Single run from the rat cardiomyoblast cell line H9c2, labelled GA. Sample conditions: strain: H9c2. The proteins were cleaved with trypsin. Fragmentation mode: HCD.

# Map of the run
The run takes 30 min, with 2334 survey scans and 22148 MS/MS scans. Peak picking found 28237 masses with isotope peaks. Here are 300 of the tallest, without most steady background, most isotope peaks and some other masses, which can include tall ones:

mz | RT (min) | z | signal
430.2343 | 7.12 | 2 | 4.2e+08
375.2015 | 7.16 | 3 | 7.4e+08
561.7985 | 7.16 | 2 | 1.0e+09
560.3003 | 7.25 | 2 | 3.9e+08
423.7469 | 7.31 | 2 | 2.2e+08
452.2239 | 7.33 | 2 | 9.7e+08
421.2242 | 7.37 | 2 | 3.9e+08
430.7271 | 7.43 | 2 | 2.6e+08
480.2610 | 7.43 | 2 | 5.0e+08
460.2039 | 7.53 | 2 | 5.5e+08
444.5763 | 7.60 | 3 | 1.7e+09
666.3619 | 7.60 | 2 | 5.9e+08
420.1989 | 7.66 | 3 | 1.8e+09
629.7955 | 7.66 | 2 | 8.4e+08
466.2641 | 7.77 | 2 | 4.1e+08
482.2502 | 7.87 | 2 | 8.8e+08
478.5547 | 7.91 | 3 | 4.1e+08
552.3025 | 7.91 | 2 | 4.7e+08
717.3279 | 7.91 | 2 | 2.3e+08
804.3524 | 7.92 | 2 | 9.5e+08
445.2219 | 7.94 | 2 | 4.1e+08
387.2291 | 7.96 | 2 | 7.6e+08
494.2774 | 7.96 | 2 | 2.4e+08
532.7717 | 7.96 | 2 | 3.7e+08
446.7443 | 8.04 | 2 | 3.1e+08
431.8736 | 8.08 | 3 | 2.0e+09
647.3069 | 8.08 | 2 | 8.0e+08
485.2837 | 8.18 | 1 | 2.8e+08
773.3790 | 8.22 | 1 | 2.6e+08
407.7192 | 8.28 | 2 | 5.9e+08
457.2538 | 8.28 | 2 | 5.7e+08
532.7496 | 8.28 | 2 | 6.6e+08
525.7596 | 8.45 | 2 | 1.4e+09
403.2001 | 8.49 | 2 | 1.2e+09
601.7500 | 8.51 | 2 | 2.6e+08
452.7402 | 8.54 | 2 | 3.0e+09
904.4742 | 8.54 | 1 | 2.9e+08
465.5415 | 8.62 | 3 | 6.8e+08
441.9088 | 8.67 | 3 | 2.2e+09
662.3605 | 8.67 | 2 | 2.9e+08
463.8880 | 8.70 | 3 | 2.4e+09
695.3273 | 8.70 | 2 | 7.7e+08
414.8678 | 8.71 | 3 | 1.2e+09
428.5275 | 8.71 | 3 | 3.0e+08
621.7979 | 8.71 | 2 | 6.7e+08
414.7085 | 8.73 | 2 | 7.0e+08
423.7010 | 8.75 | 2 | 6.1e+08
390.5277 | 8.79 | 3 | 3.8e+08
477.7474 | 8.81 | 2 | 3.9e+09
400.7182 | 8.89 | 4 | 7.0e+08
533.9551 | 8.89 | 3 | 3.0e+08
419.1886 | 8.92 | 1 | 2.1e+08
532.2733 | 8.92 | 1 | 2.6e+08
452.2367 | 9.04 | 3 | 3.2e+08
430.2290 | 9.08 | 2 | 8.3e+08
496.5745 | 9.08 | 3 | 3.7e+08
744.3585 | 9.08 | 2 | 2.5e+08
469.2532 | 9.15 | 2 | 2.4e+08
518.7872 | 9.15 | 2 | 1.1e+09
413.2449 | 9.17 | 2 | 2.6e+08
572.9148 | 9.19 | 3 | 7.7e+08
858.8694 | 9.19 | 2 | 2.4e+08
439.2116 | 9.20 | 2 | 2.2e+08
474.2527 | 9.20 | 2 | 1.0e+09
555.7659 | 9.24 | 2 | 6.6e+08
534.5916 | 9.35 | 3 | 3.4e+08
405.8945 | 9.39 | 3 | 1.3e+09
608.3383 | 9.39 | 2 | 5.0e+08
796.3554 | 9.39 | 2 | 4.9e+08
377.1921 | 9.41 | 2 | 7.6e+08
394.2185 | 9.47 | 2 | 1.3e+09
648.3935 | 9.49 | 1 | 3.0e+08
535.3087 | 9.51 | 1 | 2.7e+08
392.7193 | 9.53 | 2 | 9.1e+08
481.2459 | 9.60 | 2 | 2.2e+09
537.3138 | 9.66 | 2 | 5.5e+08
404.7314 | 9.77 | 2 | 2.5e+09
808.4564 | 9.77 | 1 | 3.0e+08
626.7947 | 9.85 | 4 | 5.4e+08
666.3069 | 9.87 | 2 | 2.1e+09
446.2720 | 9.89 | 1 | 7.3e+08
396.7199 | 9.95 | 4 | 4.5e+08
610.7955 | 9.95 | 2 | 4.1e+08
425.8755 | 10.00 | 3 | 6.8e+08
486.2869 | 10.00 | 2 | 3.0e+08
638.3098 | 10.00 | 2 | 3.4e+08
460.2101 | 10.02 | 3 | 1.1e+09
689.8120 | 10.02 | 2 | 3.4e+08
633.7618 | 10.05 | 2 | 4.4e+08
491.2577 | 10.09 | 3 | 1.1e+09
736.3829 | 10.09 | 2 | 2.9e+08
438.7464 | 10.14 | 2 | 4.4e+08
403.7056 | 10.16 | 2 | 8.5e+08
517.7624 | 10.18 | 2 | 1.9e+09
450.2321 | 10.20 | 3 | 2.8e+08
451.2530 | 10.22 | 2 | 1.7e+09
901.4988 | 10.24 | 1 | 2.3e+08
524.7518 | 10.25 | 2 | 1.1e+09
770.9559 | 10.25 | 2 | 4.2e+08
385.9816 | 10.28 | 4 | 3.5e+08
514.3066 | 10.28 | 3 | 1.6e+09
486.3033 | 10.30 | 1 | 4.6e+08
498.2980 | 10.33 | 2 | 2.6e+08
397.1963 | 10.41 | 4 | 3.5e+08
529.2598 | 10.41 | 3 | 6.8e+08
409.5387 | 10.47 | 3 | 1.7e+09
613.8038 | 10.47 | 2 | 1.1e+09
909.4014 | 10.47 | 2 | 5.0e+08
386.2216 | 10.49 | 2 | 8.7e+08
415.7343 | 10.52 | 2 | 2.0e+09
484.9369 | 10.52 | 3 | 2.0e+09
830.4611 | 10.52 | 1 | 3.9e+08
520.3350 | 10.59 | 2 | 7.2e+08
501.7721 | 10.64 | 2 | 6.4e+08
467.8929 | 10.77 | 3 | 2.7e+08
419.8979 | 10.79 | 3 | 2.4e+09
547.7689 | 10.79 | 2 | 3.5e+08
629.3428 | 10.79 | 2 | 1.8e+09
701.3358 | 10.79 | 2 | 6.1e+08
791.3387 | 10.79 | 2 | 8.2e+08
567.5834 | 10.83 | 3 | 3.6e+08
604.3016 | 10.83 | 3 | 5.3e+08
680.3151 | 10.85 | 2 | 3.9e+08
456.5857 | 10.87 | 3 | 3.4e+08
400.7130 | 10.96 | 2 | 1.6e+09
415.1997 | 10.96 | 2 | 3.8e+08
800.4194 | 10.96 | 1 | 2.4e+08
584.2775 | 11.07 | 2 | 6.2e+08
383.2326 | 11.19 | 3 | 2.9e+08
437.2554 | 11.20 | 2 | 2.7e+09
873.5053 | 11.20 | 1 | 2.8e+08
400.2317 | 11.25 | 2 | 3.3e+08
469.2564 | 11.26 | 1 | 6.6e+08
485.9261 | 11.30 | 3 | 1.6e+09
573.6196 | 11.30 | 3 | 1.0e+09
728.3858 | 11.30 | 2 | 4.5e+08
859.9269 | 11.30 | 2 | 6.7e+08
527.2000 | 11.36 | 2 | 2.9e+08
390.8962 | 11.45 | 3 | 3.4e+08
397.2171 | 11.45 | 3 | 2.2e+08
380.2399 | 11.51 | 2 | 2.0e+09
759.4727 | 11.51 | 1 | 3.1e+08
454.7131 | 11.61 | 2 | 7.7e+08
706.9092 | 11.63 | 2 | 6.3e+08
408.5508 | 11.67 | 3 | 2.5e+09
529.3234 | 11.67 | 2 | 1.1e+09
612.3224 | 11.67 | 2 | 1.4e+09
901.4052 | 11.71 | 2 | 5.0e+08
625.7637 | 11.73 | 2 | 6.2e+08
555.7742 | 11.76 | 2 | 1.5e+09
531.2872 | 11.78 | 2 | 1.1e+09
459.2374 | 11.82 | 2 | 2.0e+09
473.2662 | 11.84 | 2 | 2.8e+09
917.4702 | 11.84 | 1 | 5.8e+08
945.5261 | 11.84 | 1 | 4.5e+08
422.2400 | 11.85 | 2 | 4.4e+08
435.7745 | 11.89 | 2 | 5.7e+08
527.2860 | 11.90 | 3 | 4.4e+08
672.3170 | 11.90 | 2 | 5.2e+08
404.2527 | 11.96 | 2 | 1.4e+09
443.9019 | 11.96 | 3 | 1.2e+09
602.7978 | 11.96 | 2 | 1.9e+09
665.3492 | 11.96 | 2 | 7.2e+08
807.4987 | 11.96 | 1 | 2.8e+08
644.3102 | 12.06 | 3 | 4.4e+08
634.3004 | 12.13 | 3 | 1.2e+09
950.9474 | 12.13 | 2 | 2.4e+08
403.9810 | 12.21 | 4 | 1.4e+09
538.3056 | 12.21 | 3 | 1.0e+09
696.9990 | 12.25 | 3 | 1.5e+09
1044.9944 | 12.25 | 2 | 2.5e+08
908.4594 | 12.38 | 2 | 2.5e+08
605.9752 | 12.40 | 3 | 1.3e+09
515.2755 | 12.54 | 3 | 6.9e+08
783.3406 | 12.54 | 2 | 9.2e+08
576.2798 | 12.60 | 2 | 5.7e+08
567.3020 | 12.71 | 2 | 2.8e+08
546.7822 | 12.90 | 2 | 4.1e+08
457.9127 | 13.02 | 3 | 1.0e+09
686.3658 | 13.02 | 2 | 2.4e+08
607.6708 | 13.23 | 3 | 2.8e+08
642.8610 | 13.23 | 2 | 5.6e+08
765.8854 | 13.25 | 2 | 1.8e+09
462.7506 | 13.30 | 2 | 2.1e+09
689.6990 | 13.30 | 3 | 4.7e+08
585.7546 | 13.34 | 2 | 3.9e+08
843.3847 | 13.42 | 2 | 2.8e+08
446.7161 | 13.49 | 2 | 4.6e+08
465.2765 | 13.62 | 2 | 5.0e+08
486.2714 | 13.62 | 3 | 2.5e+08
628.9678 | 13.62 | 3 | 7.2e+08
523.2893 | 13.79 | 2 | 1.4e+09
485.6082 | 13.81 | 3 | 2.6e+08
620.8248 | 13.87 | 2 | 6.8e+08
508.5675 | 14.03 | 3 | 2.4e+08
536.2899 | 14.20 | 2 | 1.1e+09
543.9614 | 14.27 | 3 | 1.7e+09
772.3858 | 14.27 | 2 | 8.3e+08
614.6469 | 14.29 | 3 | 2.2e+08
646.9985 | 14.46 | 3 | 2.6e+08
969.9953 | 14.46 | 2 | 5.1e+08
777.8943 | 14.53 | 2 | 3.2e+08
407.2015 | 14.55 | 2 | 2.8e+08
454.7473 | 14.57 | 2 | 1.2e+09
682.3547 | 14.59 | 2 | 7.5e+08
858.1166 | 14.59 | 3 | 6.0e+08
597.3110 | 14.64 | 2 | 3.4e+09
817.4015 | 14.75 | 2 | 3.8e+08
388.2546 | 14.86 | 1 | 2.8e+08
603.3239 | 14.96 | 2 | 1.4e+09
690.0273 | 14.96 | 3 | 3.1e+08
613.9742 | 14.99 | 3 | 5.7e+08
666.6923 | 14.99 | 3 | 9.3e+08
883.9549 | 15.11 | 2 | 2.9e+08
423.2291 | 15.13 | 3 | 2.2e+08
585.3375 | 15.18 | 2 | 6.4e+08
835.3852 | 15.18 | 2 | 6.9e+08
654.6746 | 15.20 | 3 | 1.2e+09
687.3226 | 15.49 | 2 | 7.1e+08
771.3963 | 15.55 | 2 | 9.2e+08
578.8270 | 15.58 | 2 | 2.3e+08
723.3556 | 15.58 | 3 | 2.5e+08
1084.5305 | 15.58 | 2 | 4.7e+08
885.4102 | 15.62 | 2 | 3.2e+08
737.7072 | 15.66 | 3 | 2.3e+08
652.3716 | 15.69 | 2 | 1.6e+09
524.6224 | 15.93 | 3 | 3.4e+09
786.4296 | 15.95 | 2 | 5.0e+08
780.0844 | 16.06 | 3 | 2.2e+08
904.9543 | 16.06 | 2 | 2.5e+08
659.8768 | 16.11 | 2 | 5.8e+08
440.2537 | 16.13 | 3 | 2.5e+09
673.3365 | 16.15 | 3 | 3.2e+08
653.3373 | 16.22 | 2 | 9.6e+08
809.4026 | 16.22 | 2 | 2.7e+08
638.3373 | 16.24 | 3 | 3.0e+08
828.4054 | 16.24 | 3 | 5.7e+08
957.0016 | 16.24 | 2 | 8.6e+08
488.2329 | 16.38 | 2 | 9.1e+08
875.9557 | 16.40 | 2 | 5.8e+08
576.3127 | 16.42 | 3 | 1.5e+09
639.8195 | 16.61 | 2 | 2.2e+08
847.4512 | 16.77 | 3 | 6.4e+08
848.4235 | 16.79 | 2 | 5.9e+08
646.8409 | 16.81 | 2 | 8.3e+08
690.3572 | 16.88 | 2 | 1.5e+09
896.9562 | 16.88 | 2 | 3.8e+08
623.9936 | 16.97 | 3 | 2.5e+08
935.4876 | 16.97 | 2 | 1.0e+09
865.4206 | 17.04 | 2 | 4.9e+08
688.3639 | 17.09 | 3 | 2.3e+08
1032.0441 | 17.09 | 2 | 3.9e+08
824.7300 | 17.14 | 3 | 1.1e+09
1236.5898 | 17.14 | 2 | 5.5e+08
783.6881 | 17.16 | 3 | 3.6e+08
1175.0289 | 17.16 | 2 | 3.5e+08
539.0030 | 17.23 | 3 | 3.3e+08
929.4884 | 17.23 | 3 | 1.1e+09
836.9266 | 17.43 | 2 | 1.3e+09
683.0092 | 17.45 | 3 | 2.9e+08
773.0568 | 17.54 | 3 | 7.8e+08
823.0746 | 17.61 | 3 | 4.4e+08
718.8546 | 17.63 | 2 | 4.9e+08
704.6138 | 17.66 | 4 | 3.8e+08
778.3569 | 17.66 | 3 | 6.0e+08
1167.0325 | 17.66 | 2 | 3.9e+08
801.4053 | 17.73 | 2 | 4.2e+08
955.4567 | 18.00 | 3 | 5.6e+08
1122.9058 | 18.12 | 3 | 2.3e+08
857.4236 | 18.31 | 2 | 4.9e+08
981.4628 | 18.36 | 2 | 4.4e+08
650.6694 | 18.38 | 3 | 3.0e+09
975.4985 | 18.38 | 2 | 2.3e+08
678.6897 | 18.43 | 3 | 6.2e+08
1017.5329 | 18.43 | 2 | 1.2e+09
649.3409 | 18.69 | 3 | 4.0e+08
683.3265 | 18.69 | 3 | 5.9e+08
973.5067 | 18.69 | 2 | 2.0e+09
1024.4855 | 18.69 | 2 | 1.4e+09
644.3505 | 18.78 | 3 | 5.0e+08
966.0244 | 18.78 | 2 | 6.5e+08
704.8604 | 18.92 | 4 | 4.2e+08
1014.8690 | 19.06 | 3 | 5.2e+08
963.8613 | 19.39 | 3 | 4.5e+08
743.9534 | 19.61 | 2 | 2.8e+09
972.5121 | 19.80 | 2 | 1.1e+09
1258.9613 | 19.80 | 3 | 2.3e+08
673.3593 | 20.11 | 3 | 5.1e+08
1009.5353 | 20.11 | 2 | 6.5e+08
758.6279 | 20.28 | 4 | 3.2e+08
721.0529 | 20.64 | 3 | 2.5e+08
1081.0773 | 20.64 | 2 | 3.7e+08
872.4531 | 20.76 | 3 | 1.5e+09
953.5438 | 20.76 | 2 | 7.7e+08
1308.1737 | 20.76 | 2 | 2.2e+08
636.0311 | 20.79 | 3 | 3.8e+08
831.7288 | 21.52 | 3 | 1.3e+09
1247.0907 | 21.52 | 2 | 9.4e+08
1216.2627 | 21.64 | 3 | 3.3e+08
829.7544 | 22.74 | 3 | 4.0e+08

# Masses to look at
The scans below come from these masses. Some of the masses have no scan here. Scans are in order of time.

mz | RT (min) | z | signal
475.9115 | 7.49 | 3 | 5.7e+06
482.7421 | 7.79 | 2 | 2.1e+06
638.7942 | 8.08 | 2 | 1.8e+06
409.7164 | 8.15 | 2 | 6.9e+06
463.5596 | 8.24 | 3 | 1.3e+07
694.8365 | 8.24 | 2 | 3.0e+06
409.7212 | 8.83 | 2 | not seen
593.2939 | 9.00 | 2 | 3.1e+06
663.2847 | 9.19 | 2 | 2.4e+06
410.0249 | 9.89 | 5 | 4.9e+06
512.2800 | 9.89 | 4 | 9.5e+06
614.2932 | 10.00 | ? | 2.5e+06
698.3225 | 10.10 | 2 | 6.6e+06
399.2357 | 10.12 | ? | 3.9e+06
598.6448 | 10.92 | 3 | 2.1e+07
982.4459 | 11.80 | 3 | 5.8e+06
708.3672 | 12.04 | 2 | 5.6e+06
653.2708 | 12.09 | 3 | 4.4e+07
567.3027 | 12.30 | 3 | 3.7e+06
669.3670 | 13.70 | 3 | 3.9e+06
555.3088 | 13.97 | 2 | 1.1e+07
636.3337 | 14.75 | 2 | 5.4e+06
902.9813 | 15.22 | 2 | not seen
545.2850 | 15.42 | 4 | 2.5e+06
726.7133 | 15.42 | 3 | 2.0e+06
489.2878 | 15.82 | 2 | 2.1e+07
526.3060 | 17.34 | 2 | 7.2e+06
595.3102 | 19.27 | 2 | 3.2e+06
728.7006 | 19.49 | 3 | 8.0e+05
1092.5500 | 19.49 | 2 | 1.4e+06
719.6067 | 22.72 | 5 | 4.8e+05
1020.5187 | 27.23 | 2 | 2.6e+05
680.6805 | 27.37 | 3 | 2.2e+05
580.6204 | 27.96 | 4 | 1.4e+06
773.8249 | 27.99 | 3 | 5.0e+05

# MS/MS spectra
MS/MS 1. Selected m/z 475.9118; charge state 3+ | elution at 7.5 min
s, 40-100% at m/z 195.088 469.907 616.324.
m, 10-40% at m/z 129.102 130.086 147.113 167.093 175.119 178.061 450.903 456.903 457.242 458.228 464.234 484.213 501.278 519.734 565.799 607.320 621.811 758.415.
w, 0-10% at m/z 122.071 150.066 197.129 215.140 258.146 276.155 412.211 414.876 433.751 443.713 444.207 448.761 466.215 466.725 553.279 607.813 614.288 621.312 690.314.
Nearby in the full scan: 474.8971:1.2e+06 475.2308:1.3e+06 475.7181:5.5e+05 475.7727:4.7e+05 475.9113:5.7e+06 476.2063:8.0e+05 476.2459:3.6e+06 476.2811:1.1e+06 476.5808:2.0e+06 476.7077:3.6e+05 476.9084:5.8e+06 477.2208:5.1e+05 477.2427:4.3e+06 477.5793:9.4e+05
Best match: GHTESRPSSLAQR
Conf.: strong
Ions assigned: y11 2+ 616.324, b2 195.088, precursor-H2O 3+ 469.907, y10 2+ 565.799, a2 167.093, y1 175.119, y9 2+ 501.278, y12 3+ isotope 457.242, y7 758.415, y12 3+ 456.903, y11-H2O 2+ 607.320, y8-H2O 2+ 448.761, y11-NH3 2+ 607.813

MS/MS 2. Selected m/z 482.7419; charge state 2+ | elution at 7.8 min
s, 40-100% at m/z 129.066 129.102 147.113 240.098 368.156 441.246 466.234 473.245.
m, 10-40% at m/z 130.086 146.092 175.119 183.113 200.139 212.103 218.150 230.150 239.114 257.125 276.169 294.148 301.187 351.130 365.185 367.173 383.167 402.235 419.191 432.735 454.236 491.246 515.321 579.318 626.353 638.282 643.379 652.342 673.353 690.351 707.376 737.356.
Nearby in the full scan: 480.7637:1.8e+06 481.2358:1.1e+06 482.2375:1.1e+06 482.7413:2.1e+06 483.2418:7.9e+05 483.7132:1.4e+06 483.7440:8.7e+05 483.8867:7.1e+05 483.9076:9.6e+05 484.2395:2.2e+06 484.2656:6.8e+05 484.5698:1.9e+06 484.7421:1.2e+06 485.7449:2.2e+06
Best match: QVVM[Oxidation]SADAK
Conf.: very strong
Ions assigned: y1-H2O 129.102, y1 147.113, y1-NH3 130.086, y2 218.150, a2 200.139, y7 737.356, y7-CH4SO 673.353, y6 638.282, y5 491.246
Likely interfering peptide: QQQLTAM[Oxidation]K [z=2] - b2 257.125, y2 294.148, y3 365.185, y4 466.234, y5 579.318, y6 707.376

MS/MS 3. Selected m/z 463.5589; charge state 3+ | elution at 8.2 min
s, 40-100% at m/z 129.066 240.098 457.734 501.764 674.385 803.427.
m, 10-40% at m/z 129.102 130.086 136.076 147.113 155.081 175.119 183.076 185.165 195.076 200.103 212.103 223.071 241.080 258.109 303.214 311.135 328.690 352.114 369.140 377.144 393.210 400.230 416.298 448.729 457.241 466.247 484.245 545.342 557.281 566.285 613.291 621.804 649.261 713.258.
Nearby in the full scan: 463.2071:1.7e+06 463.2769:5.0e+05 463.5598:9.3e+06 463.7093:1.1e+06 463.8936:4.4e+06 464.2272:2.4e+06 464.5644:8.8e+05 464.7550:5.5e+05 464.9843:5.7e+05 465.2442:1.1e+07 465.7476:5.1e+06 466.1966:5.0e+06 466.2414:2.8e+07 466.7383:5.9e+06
Best match: EQEAQEEELRK
Conf.: very strong
Ions assigned: y7-NH3 2+ 457.734, b2-H2O 240.098, y6 803.427, y5 674.385, y8 2+ 501.764, y1-H2O 129.102, y9-H2O 2+ 557.281, y1 147.113, y4 545.342, b2-NH3 241.080, y7-H2O 2+ 457.241, y3 416.298, y9 2+ 566.285, y6-H2O 2+ 393.210, internal AQ 200.103, y10-NH3 2+ 621.804, y7 2+ 466.247, y1-NH3 130.086, b2 258.109, b3-H2O 369.140, y5-H2O 2+ 328.690, y2 303.214

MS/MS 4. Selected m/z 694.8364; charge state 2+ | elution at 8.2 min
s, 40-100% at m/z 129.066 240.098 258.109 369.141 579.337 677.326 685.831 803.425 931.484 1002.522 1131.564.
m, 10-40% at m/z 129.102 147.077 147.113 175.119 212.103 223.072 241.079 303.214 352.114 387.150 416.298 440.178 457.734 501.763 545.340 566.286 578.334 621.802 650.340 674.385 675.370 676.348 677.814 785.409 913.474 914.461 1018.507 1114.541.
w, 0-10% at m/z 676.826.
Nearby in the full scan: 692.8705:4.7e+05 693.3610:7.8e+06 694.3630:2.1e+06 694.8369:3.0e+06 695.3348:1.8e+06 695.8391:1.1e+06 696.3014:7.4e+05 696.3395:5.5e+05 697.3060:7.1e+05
Same neutral mass as scan 3, at another charge and at about the same time. Recurring here: that scan's y1, y2, y3, y4, y5, y6, y8 2+ and y9 2+.
Best match: EQEAQEEELRK
Conf.: very strong
Ions assigned: b2-H2O 240.098, y9 1131.564, y8 1002.522, y6 803.425, y7 931.484, precursor-H2O 2+ 685.831, b3-H2O 369.141, b2 258.109, y5 674.385, b4-H2O 440.178, y1-H2O 129.102, b2-NH3 241.079, y7-NH3 914.461, y4 545.340, y3 416.298, y9 2+ 566.286, b3 387.150, y10-NH3 2+ 621.802, y2 303.214, y1 147.113, y6-H2O 785.409, y9-NH3 1114.541, y8 2+ 501.763, y7-NH3 2+ 457.734, y7-H2O 913.474

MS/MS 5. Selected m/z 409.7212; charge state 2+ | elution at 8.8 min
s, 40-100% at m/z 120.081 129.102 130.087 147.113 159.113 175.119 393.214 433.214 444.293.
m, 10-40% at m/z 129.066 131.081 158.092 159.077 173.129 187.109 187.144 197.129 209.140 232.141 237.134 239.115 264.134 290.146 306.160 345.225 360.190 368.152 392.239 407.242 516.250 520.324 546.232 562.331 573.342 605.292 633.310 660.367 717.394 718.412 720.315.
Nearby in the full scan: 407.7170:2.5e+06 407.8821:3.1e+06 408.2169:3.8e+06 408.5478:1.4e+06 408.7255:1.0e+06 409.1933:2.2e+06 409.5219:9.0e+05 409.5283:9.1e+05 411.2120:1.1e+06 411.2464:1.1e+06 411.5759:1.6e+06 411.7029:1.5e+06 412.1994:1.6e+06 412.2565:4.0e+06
Best match: TGSEVIGR
Conf.: very strong
Ions assigned: y1 175.119, y4 444.293, y6 660.367, b2 159.077, y7 717.394, y3 345.225, y1-NH3 158.092, a2 131.081, y5 573.342, y2 232.141

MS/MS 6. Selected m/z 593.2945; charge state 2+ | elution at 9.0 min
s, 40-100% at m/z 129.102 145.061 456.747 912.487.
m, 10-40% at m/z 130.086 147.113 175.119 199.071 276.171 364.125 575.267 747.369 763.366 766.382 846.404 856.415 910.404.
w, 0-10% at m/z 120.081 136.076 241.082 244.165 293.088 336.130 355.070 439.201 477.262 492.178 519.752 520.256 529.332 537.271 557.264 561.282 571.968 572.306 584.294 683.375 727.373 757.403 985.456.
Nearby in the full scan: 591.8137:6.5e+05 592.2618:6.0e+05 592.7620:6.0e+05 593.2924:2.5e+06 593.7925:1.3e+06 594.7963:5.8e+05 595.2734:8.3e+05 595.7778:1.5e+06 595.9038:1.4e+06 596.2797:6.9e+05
Best match: KFM[Oxidation]ERM[Oxidation]SPK
Conf.: weak
Ions assigned: y1-H2O 129.102, y6 763.366, y1 147.113, b2 276.171, y7 910.404, y1-NH3 130.086, imm F 120.081, y2 244.165, precursor-H2O 2+ 584.294

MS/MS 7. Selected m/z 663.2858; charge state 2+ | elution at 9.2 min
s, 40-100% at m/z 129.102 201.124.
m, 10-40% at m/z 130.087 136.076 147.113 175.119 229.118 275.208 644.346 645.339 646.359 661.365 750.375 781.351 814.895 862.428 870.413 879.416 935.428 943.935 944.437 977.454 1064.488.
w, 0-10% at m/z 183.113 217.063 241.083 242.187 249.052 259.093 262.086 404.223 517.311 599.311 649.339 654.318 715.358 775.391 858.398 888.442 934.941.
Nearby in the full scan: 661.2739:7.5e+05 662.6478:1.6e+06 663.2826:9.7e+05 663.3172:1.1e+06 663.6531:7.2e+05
Best match: M[Oxidation]NSDSEELTQR
Conf.: very strong
Ions assigned: y1 175.119, y7 862.428, y9 1064.488, y8 977.454, y5 646.359, b2 262.086, y6 775.391, y4 517.311, y3 404.223

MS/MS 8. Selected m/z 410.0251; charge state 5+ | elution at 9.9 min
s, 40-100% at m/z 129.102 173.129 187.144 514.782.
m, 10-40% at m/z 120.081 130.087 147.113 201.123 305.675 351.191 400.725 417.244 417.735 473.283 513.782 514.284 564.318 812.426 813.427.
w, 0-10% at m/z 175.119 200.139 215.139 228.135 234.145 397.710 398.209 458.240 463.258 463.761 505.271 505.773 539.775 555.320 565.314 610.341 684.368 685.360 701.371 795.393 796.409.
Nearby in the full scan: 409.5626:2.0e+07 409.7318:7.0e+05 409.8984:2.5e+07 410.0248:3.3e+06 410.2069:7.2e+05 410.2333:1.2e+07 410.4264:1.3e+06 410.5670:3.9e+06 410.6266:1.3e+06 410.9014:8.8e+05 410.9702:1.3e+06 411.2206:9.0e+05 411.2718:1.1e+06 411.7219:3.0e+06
Best match: VQIHHPPEASVQIHQVAR
Conf.: strong
Ions assigned: y7-NH3 2+ 417.735, y5 2+ 305.675, y4 473.283, a2 200.139, y5 610.341, b2 228.135, b10-H2O 2+ 539.775, y1 175.119

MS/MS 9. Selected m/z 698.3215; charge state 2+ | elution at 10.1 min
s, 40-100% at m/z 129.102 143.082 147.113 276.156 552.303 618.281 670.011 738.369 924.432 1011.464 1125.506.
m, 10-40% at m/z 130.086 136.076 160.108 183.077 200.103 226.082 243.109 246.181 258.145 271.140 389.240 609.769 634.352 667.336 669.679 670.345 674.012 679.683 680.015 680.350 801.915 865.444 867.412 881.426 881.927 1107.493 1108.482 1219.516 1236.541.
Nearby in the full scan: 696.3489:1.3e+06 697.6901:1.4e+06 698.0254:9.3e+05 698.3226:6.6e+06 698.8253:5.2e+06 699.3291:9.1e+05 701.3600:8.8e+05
Best match: AAQNSGEADYIEK
Conf.: very strong
Ions assigned: y10 1125.506, y8 924.432, y9 1011.464, b2 143.082, y1 147.113, y6 738.369, y1-H2O 129.102, y4 552.303, y2 276.156, y11-H2O 2+ 618.281, y10-NH3 1108.482, b3 271.140, y1-NH3 130.086, y2-H2O 258.145, y5 667.336, y3 389.240, internal AQ 200.103, y7 867.412, y11-NH3 1236.541, internal QN 243.109, imm Y 136.076, y10-H2O 1107.493

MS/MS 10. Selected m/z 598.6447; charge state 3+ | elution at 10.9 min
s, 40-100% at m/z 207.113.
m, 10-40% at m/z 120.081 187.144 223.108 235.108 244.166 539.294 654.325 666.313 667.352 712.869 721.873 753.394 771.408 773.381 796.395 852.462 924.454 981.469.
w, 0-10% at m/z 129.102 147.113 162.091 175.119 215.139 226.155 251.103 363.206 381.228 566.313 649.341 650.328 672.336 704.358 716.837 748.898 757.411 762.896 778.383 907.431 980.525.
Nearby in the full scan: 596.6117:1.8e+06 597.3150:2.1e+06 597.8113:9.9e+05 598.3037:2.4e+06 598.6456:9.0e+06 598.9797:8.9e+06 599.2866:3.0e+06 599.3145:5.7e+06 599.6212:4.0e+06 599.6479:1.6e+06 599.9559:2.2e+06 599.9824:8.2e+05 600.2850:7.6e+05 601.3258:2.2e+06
Best match: unknown

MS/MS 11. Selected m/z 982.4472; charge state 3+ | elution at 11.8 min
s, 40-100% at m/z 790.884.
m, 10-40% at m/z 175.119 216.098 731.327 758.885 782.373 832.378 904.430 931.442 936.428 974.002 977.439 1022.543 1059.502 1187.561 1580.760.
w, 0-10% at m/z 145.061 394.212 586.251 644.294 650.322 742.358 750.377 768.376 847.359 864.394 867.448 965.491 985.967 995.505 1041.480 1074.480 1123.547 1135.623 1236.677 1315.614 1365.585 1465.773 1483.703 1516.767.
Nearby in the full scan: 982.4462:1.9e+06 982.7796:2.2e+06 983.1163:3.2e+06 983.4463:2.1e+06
Best match: SGASGPENFQVGSM[Oxidation]PPAQQQVTSGQM[Oxidation]HR
Conf.: very strong
Ions assigned: y14 2+ 790.884, y14-CH4SO 2+ 758.885, y7 832.378, y17 2+ 936.428, y14 1580.760, y14-NH3 2+ 782.373, y9 1059.502, y8 931.442, y10 1187.561, y1 175.119, y17-CH4SO 2+ 904.430, y6 731.327, b3 216.098, y18 2+ 985.967, y7-CH4SO 768.376, y14-CH4SO 1516.767, y5 644.294, b2 145.061, y13 2+ 742.358, internal PPAQQQ 650.322, b9 847.359, y11 1315.614, y13 1483.703, y15 2+ 864.394, b14 1365.585, y9-CH4SO 995.505, y8-CH4SO 867.448, b11 1074.480, b7 586.251

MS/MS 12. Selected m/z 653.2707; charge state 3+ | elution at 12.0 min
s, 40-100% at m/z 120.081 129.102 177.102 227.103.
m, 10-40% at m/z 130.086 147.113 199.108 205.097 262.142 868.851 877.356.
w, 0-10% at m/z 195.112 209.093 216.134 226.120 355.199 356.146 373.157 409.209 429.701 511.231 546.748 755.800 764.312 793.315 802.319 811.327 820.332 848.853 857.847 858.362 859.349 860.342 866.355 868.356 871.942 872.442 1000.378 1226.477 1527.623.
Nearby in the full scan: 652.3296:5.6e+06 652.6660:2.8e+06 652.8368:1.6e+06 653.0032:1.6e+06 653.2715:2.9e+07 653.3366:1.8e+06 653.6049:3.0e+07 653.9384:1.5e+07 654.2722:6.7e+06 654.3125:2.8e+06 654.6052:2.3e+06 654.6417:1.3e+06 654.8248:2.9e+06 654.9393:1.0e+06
Best match: no confident match

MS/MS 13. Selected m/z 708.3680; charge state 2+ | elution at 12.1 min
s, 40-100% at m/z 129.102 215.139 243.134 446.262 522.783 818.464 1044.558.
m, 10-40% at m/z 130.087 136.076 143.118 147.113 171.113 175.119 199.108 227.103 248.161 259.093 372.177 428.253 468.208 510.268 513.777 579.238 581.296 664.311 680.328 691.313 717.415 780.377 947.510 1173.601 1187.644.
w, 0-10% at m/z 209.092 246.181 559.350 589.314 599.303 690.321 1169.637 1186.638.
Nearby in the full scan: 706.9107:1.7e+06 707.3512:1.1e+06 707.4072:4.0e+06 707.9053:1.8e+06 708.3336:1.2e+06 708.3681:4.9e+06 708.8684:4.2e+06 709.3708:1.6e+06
Best match: LEEPETGTIPTTK
Conf.: very strong
Ions assigned: b2 243.134, y4 446.262, y10 1044.558, y1-H2O 129.102, a2 215.139, y10 2+ 522.783, y8 818.464, y1 147.113, y7 717.415, internal EP 227.103, b3 372.177, internal PT 199.108, y9 947.510, y11 1173.601, y1-NH3 130.087, internal PT-CO 171.113, y10-H2O 2+ 513.777, y4-H2O 428.253, internal EE 259.093, y2 248.161, y5 559.350, internal EP-H2O 209.092, internal PETGTI 599.303

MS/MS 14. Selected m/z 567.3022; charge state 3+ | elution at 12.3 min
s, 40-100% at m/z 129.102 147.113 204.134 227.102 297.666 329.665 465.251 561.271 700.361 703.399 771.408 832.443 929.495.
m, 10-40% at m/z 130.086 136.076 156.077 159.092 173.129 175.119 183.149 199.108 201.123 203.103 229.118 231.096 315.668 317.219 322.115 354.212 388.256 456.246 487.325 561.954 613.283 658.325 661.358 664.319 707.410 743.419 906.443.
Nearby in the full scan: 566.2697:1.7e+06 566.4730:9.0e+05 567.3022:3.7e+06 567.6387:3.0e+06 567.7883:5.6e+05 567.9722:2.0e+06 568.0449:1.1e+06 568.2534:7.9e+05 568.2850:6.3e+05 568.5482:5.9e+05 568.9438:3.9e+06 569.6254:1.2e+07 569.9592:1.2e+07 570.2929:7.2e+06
Best match: VKDM[Oxidation]APLPESEVALGK
Conf.: very strong
Ions assigned: y9 2+ 465.251, y9 929.495, y1-H2O 129.102, y7 703.399, b7 771.408, b5 561.271, y8 832.443, y2 204.134, internal PE 227.102, y1 147.113, b6 2+ 329.665, internal EV-CO 201.123, internal PE-CO 199.108, y4 388.256, y1-NH3 130.086, internal PESEVA 613.283, b6 658.325, b7-CH4SO 707.410, y9-H2O 2+ 456.246, internal EV 229.118, y5 487.325, y3 317.219

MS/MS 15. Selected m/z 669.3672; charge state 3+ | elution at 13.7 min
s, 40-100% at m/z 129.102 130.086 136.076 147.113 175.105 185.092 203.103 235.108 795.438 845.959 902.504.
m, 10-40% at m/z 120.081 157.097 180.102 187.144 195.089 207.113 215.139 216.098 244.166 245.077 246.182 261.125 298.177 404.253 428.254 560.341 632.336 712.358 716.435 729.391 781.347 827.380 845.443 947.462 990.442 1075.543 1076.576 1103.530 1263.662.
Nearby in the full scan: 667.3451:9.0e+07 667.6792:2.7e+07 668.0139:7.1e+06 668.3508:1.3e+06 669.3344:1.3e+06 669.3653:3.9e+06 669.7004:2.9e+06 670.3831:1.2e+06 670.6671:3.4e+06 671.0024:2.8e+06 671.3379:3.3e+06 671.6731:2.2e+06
Best match: TTLTGLRPGTEYGVGVSAVK
Conf.: very strong
Ions assigned: imm Y 136.076, y17 2+ 845.959, y1-H2O 129.102, y1-NH3 130.086, y18 2+ 902.504, y16 2+ 795.438, b2 203.103, y1 147.113, a2 175.105, b2-H2O 185.092, internal GV 157.097, internal TL-CO 187.144, b3-H2O 298.177, y6 560.341, internal TL 215.139, b17 2+ 845.443, y8 716.435, y2 246.182, y4 404.253, y13 2+ 632.336, y13 1263.662
Likely interfering peptide: YALYDATYETK [z=2] - b2 235.108, y6 712.358, y7 827.380, y8 990.442, y9 1103.530

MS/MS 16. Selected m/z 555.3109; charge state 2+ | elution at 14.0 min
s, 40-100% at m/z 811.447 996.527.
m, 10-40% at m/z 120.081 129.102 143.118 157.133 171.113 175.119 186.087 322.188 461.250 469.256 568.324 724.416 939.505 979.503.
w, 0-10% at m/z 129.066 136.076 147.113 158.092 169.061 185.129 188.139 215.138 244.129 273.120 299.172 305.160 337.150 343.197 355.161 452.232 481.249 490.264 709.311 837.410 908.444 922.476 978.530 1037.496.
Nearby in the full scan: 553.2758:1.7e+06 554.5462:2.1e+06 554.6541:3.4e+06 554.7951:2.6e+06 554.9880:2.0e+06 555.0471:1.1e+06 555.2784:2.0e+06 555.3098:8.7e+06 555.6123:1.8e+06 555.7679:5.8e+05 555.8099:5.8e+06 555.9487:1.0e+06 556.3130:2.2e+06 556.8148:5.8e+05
Best match: QGLSPQRPAR
Conf.: strong
Ions assigned: y7 811.447, y1 175.119, y6 724.416, b2 186.087, b3 299.172, b2-NH3 169.061, a2 158.092
Likely interfering peptide: ALEEALEAKEEFER [z=3] - b2 185.129, y5 709.311, y6 837.410, y7 908.444, y8 1037.496

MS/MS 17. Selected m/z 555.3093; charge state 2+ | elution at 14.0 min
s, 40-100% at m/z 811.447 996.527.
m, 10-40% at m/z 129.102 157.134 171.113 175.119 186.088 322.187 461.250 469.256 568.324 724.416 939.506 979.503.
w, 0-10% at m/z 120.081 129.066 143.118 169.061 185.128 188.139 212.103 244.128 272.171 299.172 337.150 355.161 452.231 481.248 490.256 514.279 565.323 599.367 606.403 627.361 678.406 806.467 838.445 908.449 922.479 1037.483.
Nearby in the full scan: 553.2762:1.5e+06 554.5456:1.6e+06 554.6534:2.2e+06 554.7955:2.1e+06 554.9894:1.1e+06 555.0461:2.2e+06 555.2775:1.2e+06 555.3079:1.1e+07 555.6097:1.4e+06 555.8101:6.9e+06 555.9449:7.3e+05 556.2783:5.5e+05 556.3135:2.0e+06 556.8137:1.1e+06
Same precursor as scan 16 and at about the same time. Shared peaks include that scan's b2, b3, y1, y6 and y7.
Best match: QGLSPQRPAR
Conf.: moderate
Could also be: LGGEREPVPR (very weak)
More than one sequence is compatible with the scan.
Ions assigned under the best match: y7 811.447, y1 175.119, y6 724.416, b2 186.088, b3 299.172, y5 627.361, b2-NH3 169.061

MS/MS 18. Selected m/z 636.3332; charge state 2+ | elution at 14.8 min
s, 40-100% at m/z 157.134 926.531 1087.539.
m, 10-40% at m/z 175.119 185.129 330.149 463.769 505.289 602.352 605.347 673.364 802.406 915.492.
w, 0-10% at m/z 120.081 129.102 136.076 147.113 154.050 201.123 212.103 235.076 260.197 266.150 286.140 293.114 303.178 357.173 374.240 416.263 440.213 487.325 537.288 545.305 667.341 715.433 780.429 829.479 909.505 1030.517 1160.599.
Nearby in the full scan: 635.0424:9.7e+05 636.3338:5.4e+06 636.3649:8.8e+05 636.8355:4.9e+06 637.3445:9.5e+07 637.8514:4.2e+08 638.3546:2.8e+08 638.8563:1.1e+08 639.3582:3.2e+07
Best match: ALGDLEQEIQR
Conf.: very strong
Ions assigned: y9 1087.539, a2 157.134, y6 802.406, b2 185.129, y5 673.364, y7 915.492, y1 175.119, internal LGD 286.140, b4 357.173, y4 545.305, y8 1030.517, y3 416.263, y2 303.178

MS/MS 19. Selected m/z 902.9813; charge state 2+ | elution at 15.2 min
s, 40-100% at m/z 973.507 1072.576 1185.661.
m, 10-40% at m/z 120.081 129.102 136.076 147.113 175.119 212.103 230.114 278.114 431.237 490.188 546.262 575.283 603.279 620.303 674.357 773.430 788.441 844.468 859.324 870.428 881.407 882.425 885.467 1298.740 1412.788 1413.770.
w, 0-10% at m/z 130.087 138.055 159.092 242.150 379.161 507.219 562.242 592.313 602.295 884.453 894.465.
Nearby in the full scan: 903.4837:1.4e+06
Best match: GATYNIIVEAVKDQQR
Conf.: very strong
Ions assigned: y10 1185.661, y9 1072.576, y8 973.507, imm Y 136.076, y1 175.119, y12 1412.788, y7 844.468, y3 431.237, y11 1298.740, y5 674.357, b6 620.303, b6-NH3 603.279, b3 230.114, y6 773.430, y4 546.262, b5-NH3 490.188, internal YN 278.114, b3-H2O 212.103, b6-H2O 602.295, precursor-NH3 2+ 894.465, b5 507.219, internal TYN 379.161, a6 592.313

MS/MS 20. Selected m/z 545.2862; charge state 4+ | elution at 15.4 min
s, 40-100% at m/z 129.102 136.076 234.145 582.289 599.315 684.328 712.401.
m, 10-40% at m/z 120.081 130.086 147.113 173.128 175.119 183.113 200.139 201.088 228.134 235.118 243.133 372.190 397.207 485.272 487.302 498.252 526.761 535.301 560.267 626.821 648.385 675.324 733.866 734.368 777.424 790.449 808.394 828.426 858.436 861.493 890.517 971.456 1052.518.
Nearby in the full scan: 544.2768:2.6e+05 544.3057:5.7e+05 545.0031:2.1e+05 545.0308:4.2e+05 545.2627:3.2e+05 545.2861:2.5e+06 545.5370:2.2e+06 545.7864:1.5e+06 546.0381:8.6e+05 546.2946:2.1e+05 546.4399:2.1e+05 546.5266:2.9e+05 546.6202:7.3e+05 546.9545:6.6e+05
Best match: KGADLNLVDSLGHNALYYSK
Conf.: very strong
Ions assigned: imm Y 136.076, b6 599.315, b7 712.401, y12 2+ 684.328, y1-H2O 129.102, y2 234.145, b6-NH3 582.289, y1 147.113, b3-H2O 2+ 120.081, y9 2+ 526.761, y3 397.207, b5 485.272, y11 2+ 626.821, b4 372.190, y1-NH3 130.086, y7 858.436, y9 1052.518, internal LN-CO 200.139, y13 2+ isotope 734.368, internal LN 228.134, y13 2+ 733.866, y4 560.267, y12-H2O 2+ 675.324, y8 2+ 498.252

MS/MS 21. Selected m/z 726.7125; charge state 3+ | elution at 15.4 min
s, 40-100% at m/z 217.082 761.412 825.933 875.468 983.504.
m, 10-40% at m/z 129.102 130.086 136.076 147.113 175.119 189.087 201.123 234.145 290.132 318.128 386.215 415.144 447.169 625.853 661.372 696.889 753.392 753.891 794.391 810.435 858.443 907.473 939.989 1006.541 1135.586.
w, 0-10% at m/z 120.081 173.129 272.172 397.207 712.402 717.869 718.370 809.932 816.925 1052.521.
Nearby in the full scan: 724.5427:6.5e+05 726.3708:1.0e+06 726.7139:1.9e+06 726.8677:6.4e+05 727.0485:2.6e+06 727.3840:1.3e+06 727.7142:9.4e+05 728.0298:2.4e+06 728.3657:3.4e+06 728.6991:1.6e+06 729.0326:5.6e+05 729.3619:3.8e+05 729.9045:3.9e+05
The same neutral mass as scan 20, at another charge and at about the same time. Shared peaks include scan 20's b7, y1, y2, y3, y7 and y9.
Best match: KGADLNLVDSLGHNALYYSK
Conf.: strong
Ions assigned: y1-H2O 129.102, imm Y 136.076, y1 147.113, y2 234.145, b15 2+ isotope 753.891, b15 2+ 753.392, y1-NH3 130.086, b16 2+ isotope 810.435, y7 858.443, y3 397.207, b14 2+ isotope 718.370, y9 1052.521, b3-H2O 2+ 120.081, b14 2+ 717.869, b7 712.402, b16 2+ 809.932

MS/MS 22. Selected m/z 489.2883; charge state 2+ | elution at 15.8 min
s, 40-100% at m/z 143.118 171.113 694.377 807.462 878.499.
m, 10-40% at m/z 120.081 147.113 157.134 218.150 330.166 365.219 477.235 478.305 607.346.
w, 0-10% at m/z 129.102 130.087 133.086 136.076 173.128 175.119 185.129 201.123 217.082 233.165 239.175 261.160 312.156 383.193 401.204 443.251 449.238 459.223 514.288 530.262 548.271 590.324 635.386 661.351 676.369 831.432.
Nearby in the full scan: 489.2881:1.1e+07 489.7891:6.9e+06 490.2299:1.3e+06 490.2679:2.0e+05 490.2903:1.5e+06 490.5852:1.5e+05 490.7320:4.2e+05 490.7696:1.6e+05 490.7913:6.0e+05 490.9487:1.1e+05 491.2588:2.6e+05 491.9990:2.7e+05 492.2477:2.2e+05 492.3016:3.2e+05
Best match: VAISELFAK
Conf.: very strong
Ions assigned: y6 694.377, a2 143.118, y7 807.462, b2 171.113, y8 878.499, y3 365.219, internal ISE 330.166, y2 218.150, y4 478.305, y5 607.346, imm F 120.081, internal AI-CO 157.134, y1 147.113, internal SELF 477.235, internal SE 217.082, y1-H2O 129.102, y2-NH3 201.123, internal AISE 401.204, internal ISE-H2O 312.156, internal ISEL 443.251, internal AI 185.129, y1-NH3 130.087, internal LF 261.160, y5-NH3 590.324, y6-H2O 676.369, internal LF-CO 233.165

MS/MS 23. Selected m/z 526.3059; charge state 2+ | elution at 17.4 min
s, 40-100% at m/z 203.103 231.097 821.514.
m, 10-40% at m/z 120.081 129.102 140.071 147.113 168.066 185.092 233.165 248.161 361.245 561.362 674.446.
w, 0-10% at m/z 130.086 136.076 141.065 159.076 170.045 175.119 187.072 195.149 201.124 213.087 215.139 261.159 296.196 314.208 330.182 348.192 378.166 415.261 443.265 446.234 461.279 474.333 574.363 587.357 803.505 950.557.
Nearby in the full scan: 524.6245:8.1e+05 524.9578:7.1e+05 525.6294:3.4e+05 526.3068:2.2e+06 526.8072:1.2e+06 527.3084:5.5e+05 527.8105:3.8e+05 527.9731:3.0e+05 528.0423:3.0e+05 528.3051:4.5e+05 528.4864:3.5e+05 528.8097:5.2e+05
Best match: TEFLSLLTK
Conf.: very strong
Ions assigned: a2 203.103, b2 231.097, y7 821.514, imm F 120.081, y5 561.362, y6 674.446, y1-H2O 129.102, y2 248.161, y1 147.113, y3 361.245, internal FL-CO 233.165, internal LS 201.124, internal FLS 348.192, y1-NH3 130.086, internal FL 261.159, b3 378.166, internal LSL 314.208, internal FLSL 461.279, y8 950.557, y4 474.333, internal FLS-H2O 330.182, b2-H2O 213.087, internal LSL-H2O 296.196, y7-H2O 803.505, internal LT 215.139

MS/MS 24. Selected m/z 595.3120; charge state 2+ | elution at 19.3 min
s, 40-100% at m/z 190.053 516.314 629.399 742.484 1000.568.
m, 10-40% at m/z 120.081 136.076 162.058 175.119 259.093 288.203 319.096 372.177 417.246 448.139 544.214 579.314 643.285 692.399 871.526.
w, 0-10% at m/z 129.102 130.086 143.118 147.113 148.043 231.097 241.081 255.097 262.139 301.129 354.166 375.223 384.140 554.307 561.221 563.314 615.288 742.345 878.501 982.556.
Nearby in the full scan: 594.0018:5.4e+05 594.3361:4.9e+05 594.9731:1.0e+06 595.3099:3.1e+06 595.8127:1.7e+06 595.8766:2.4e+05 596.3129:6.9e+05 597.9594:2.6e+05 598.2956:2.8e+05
Best match: [Acetyl]-M[Oxidation]EELIVELR
Conf.: very strong
Ions assigned: b1 190.053, y8 1000.568, y5 629.399, y4 516.314, y6 742.484, y2 288.203, b3 448.139, internal EE 259.093, y7 871.526, y1 175.119, y3 417.246, b2 319.096, internal EEL 372.177, a1 162.058, b2-CH4SO 255.097, y8-H2O 982.556, b4 561.221, precursor-CH4SO 2+ 563.314, internal EE-H2O 241.081, b3-CH4SO 384.140, internal EEL-H2O 354.166, internal EE-CO 231.097

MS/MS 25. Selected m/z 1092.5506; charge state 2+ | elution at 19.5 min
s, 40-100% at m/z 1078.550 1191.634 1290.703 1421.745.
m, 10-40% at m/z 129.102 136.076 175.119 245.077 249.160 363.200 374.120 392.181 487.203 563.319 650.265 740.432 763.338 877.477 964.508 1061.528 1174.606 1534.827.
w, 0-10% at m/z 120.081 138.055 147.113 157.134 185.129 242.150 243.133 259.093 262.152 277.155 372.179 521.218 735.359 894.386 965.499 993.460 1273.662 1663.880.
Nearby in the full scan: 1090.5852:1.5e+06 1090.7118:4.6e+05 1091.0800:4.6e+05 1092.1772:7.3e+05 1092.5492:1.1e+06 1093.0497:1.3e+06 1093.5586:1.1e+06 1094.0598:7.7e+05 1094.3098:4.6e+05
Best match: YLDEELMVLNSNSISLTSR
Conf.: very strong
Ions assigned: y11 1191.634, y10 1078.550, y12 1290.703, y13 1421.745, imm Y 136.076, y9 964.508, y14 1534.827, y5 563.319, internal DEE 374.120, y1 175.119, internal LDEE 487.203, b5 650.265, b3 392.181, a2 249.160, y3 363.200, internal DE 245.077, y10-NH3 1061.528, y8 877.477, y11-NH3 1174.606, b7 894.386, b2 277.155, y15 1663.880, internal EEL 372.179, internal EL 243.133, y2 262.152, internal EE 259.093, b8 993.460

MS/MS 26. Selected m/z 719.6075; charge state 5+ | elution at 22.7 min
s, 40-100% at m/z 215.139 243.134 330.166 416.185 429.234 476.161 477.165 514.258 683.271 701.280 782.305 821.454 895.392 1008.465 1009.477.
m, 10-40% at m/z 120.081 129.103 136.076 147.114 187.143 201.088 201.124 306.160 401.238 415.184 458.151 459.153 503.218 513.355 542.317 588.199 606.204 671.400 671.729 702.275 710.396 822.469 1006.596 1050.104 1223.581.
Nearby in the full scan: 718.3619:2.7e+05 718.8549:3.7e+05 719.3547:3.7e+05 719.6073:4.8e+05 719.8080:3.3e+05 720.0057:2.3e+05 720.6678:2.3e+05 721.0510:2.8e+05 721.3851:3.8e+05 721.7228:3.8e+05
Best match: REDLPPLPTLSLYSPGLQQLAHLLLEADPIKR
Conf.: weak
Ions assigned: b7 821.454, b4 514.258, y18 3+ isotope 671.729, y18 2+ 1006.596, b5 2+ 306.160, y18 3+ 671.400, imm Y 136.076, y4 513.355, y19 2+ 1050.104

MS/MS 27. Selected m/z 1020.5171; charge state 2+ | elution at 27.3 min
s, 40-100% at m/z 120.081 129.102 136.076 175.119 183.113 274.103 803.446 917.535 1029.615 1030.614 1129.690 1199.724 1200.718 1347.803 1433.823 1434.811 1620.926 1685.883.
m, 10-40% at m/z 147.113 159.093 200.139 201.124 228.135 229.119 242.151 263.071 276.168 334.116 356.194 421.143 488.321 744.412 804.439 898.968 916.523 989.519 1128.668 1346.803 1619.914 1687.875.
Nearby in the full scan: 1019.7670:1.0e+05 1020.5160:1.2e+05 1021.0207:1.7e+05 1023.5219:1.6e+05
Best match: SADM[Oxidation]WSFAVLLWELVTR
Conf.: very strong
Ions assigned: y8 isotope 1030.614, y10 isotope 1200.718, imm F 120.081, y8 1029.615, y1 175.119, y12 1433.823, y10 1199.724, b3 274.103, y6 803.446, y13 isotope 1620.926, y9 1128.668, y7 916.523, b4 421.143, y11 1346.803, imm W 159.093, y2 276.168, y13 1619.914, y4 488.321

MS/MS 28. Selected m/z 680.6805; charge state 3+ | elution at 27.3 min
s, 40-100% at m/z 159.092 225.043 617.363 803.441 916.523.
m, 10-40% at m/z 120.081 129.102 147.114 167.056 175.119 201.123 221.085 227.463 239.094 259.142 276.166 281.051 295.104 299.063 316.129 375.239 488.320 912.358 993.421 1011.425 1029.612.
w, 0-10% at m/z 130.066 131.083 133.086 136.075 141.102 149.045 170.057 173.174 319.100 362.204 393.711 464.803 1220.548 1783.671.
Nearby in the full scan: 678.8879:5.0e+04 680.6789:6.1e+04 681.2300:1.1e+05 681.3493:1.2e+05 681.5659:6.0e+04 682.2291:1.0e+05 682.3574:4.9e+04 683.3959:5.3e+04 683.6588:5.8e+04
The same neutral mass as scan 27, in a different charge state and at about the same time. Recurring here: scan 27's y1, y2, y4, y6, y7 and y8.
Best match: SADM[Oxidation]WSFAVLLWELVTR
Conf.: very strong
Ions assigned: y6 803.441, y5 617.363, imm W 159.092, y7 916.523, y4 488.320, y1 175.119, imm F 120.081, y8 1029.612, b8 912.358, y2 276.166, internal VT 201.123, b9 1011.425, b9-H2O 993.421, y2-NH3 259.142, y3 375.239, internal WE 316.129, y6-NH3 2+ 393.711, a2 131.083

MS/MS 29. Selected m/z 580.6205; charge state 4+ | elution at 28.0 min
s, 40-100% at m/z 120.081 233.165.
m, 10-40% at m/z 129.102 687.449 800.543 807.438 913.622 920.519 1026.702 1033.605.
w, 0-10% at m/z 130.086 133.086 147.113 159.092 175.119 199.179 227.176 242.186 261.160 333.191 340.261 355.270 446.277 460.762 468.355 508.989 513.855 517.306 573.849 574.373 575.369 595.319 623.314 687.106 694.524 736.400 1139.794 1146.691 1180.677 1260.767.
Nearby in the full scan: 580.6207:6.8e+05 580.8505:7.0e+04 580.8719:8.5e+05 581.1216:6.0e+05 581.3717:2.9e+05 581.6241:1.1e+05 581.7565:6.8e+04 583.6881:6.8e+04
Best match: FLGDLSHLLAIILLLLKIWK
Conf.: very strong
Ions assigned: imm F 120.081, a2 233.165, y5 687.449, y6 800.543, y7 913.622, y1-H2O 129.102, y8 1026.702, y4 574.373, y1 147.113, internal LL-CO 199.179, y2 333.191, b2 261.160, internal LL 227.176, internal LLLK 468.355, y3 446.277, y18 3+ 687.106, y1-NH3 130.086, internal LK 242.186, b11 1180.677, y8 2+ 513.855, y9 1139.794, imm W 159.092, internal IIL 340.261, internal LLK 355.270

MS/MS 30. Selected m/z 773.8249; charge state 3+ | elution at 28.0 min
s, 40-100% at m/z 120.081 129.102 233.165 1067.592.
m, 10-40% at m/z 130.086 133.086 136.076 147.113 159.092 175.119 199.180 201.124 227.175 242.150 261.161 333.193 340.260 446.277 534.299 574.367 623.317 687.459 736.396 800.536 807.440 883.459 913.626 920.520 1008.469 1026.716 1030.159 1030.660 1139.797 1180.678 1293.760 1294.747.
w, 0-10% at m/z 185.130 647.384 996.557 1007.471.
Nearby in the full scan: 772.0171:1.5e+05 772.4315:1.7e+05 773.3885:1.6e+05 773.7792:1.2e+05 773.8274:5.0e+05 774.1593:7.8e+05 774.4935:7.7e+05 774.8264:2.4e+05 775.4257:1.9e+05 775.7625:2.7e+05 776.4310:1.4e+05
The same neutral mass as scan 29, in a different charge state and at about the same time. Shared peaks include that scan's y2, y3, y4, y5, y6, y7, y8 and y9.
Best match: FLGDLSHLLAIILLLLKIWK
Conf.: very strong
Ions assigned: imm F 120.081, a2 233.165, b10 1067.592, y1-H2O 129.102, b11 1180.678, y1 147.113, y6 800.536, y7 913.626, y8 1026.716, y5 687.459, y18 2+ isotope 1030.660, y2 333.193, internal LL-CO 199.180, b12 1293.760, internal LS 201.124, y18 2+ 1030.159, y4 574.367, b2 261.161, y9 1139.797, b10 2+ 534.299, y1-NH3 130.086, internal LL 227.175, imm W 159.092, internal IIL 340.260, y3 446.277, b12 2+ 647.384, internal LA 185.130, b9 996.557

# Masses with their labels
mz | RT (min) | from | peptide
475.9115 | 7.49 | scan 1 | GHTESRPSSLAQR
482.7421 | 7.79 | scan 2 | QVVM[Oxidation]SADAK
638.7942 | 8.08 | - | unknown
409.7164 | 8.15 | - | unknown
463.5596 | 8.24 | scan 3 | EQEAQEEELRK
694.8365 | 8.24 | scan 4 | EQEAQEEELRK
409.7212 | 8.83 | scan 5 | TGSEVIGR
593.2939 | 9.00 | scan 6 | KFM[Oxidation]ERM[Oxidation]SPK (only a guess)
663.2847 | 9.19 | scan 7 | M[Oxidation]NSDSEELTQR
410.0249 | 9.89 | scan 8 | VQIHHPPEASVQIHQVAR
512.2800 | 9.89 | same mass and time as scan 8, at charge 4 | VQIHHPPEASVQIHQVAR
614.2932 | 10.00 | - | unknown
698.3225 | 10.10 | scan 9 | AAQNSGEADYIEK
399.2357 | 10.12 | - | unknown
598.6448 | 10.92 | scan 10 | unknown
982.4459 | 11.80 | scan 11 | SGASGPENFQVGSM[Oxidation]PPAQQQVTSGQM[Oxidation]HR
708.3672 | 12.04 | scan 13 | LEEPETGTIPTTK
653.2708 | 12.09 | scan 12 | unknown
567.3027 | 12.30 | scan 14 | VKDM[Oxidation]APLPESEVALGK
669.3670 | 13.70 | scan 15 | TTLTGLRPGTEYGVGVSAVK
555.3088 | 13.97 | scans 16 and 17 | QGLSPQRPAR
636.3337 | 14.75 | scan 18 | ALGDLEQEIQR
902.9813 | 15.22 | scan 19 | GATYNIIVEAVKDQQR
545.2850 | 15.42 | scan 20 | KGADLNLVDSLGHNALYYSK
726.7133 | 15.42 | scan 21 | KGADLNLVDSLGHNALYYSK
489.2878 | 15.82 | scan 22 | VAISELFAK
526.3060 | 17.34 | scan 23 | TEFLSLLTK
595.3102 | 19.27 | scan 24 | [Acetyl]-M[Oxidation]EELIVELR
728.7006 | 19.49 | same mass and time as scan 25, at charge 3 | YLDEELMVLNSNSISLTSR
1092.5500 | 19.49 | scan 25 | YLDEELMVLNSNSISLTSR
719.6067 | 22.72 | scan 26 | REDLPPLPTLSLYSPGLQQLAHLLLEADPIKR (uncertain)
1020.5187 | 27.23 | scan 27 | SADM[Oxidation]WSFAVLLWELVTR
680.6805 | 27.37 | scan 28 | SADM[Oxidation]WSFAVLLWELVTR
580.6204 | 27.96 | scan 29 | FLGDLSHLLAIILLLLKIWK
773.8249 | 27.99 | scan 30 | FLGDLSHLLAIILLLLKIWK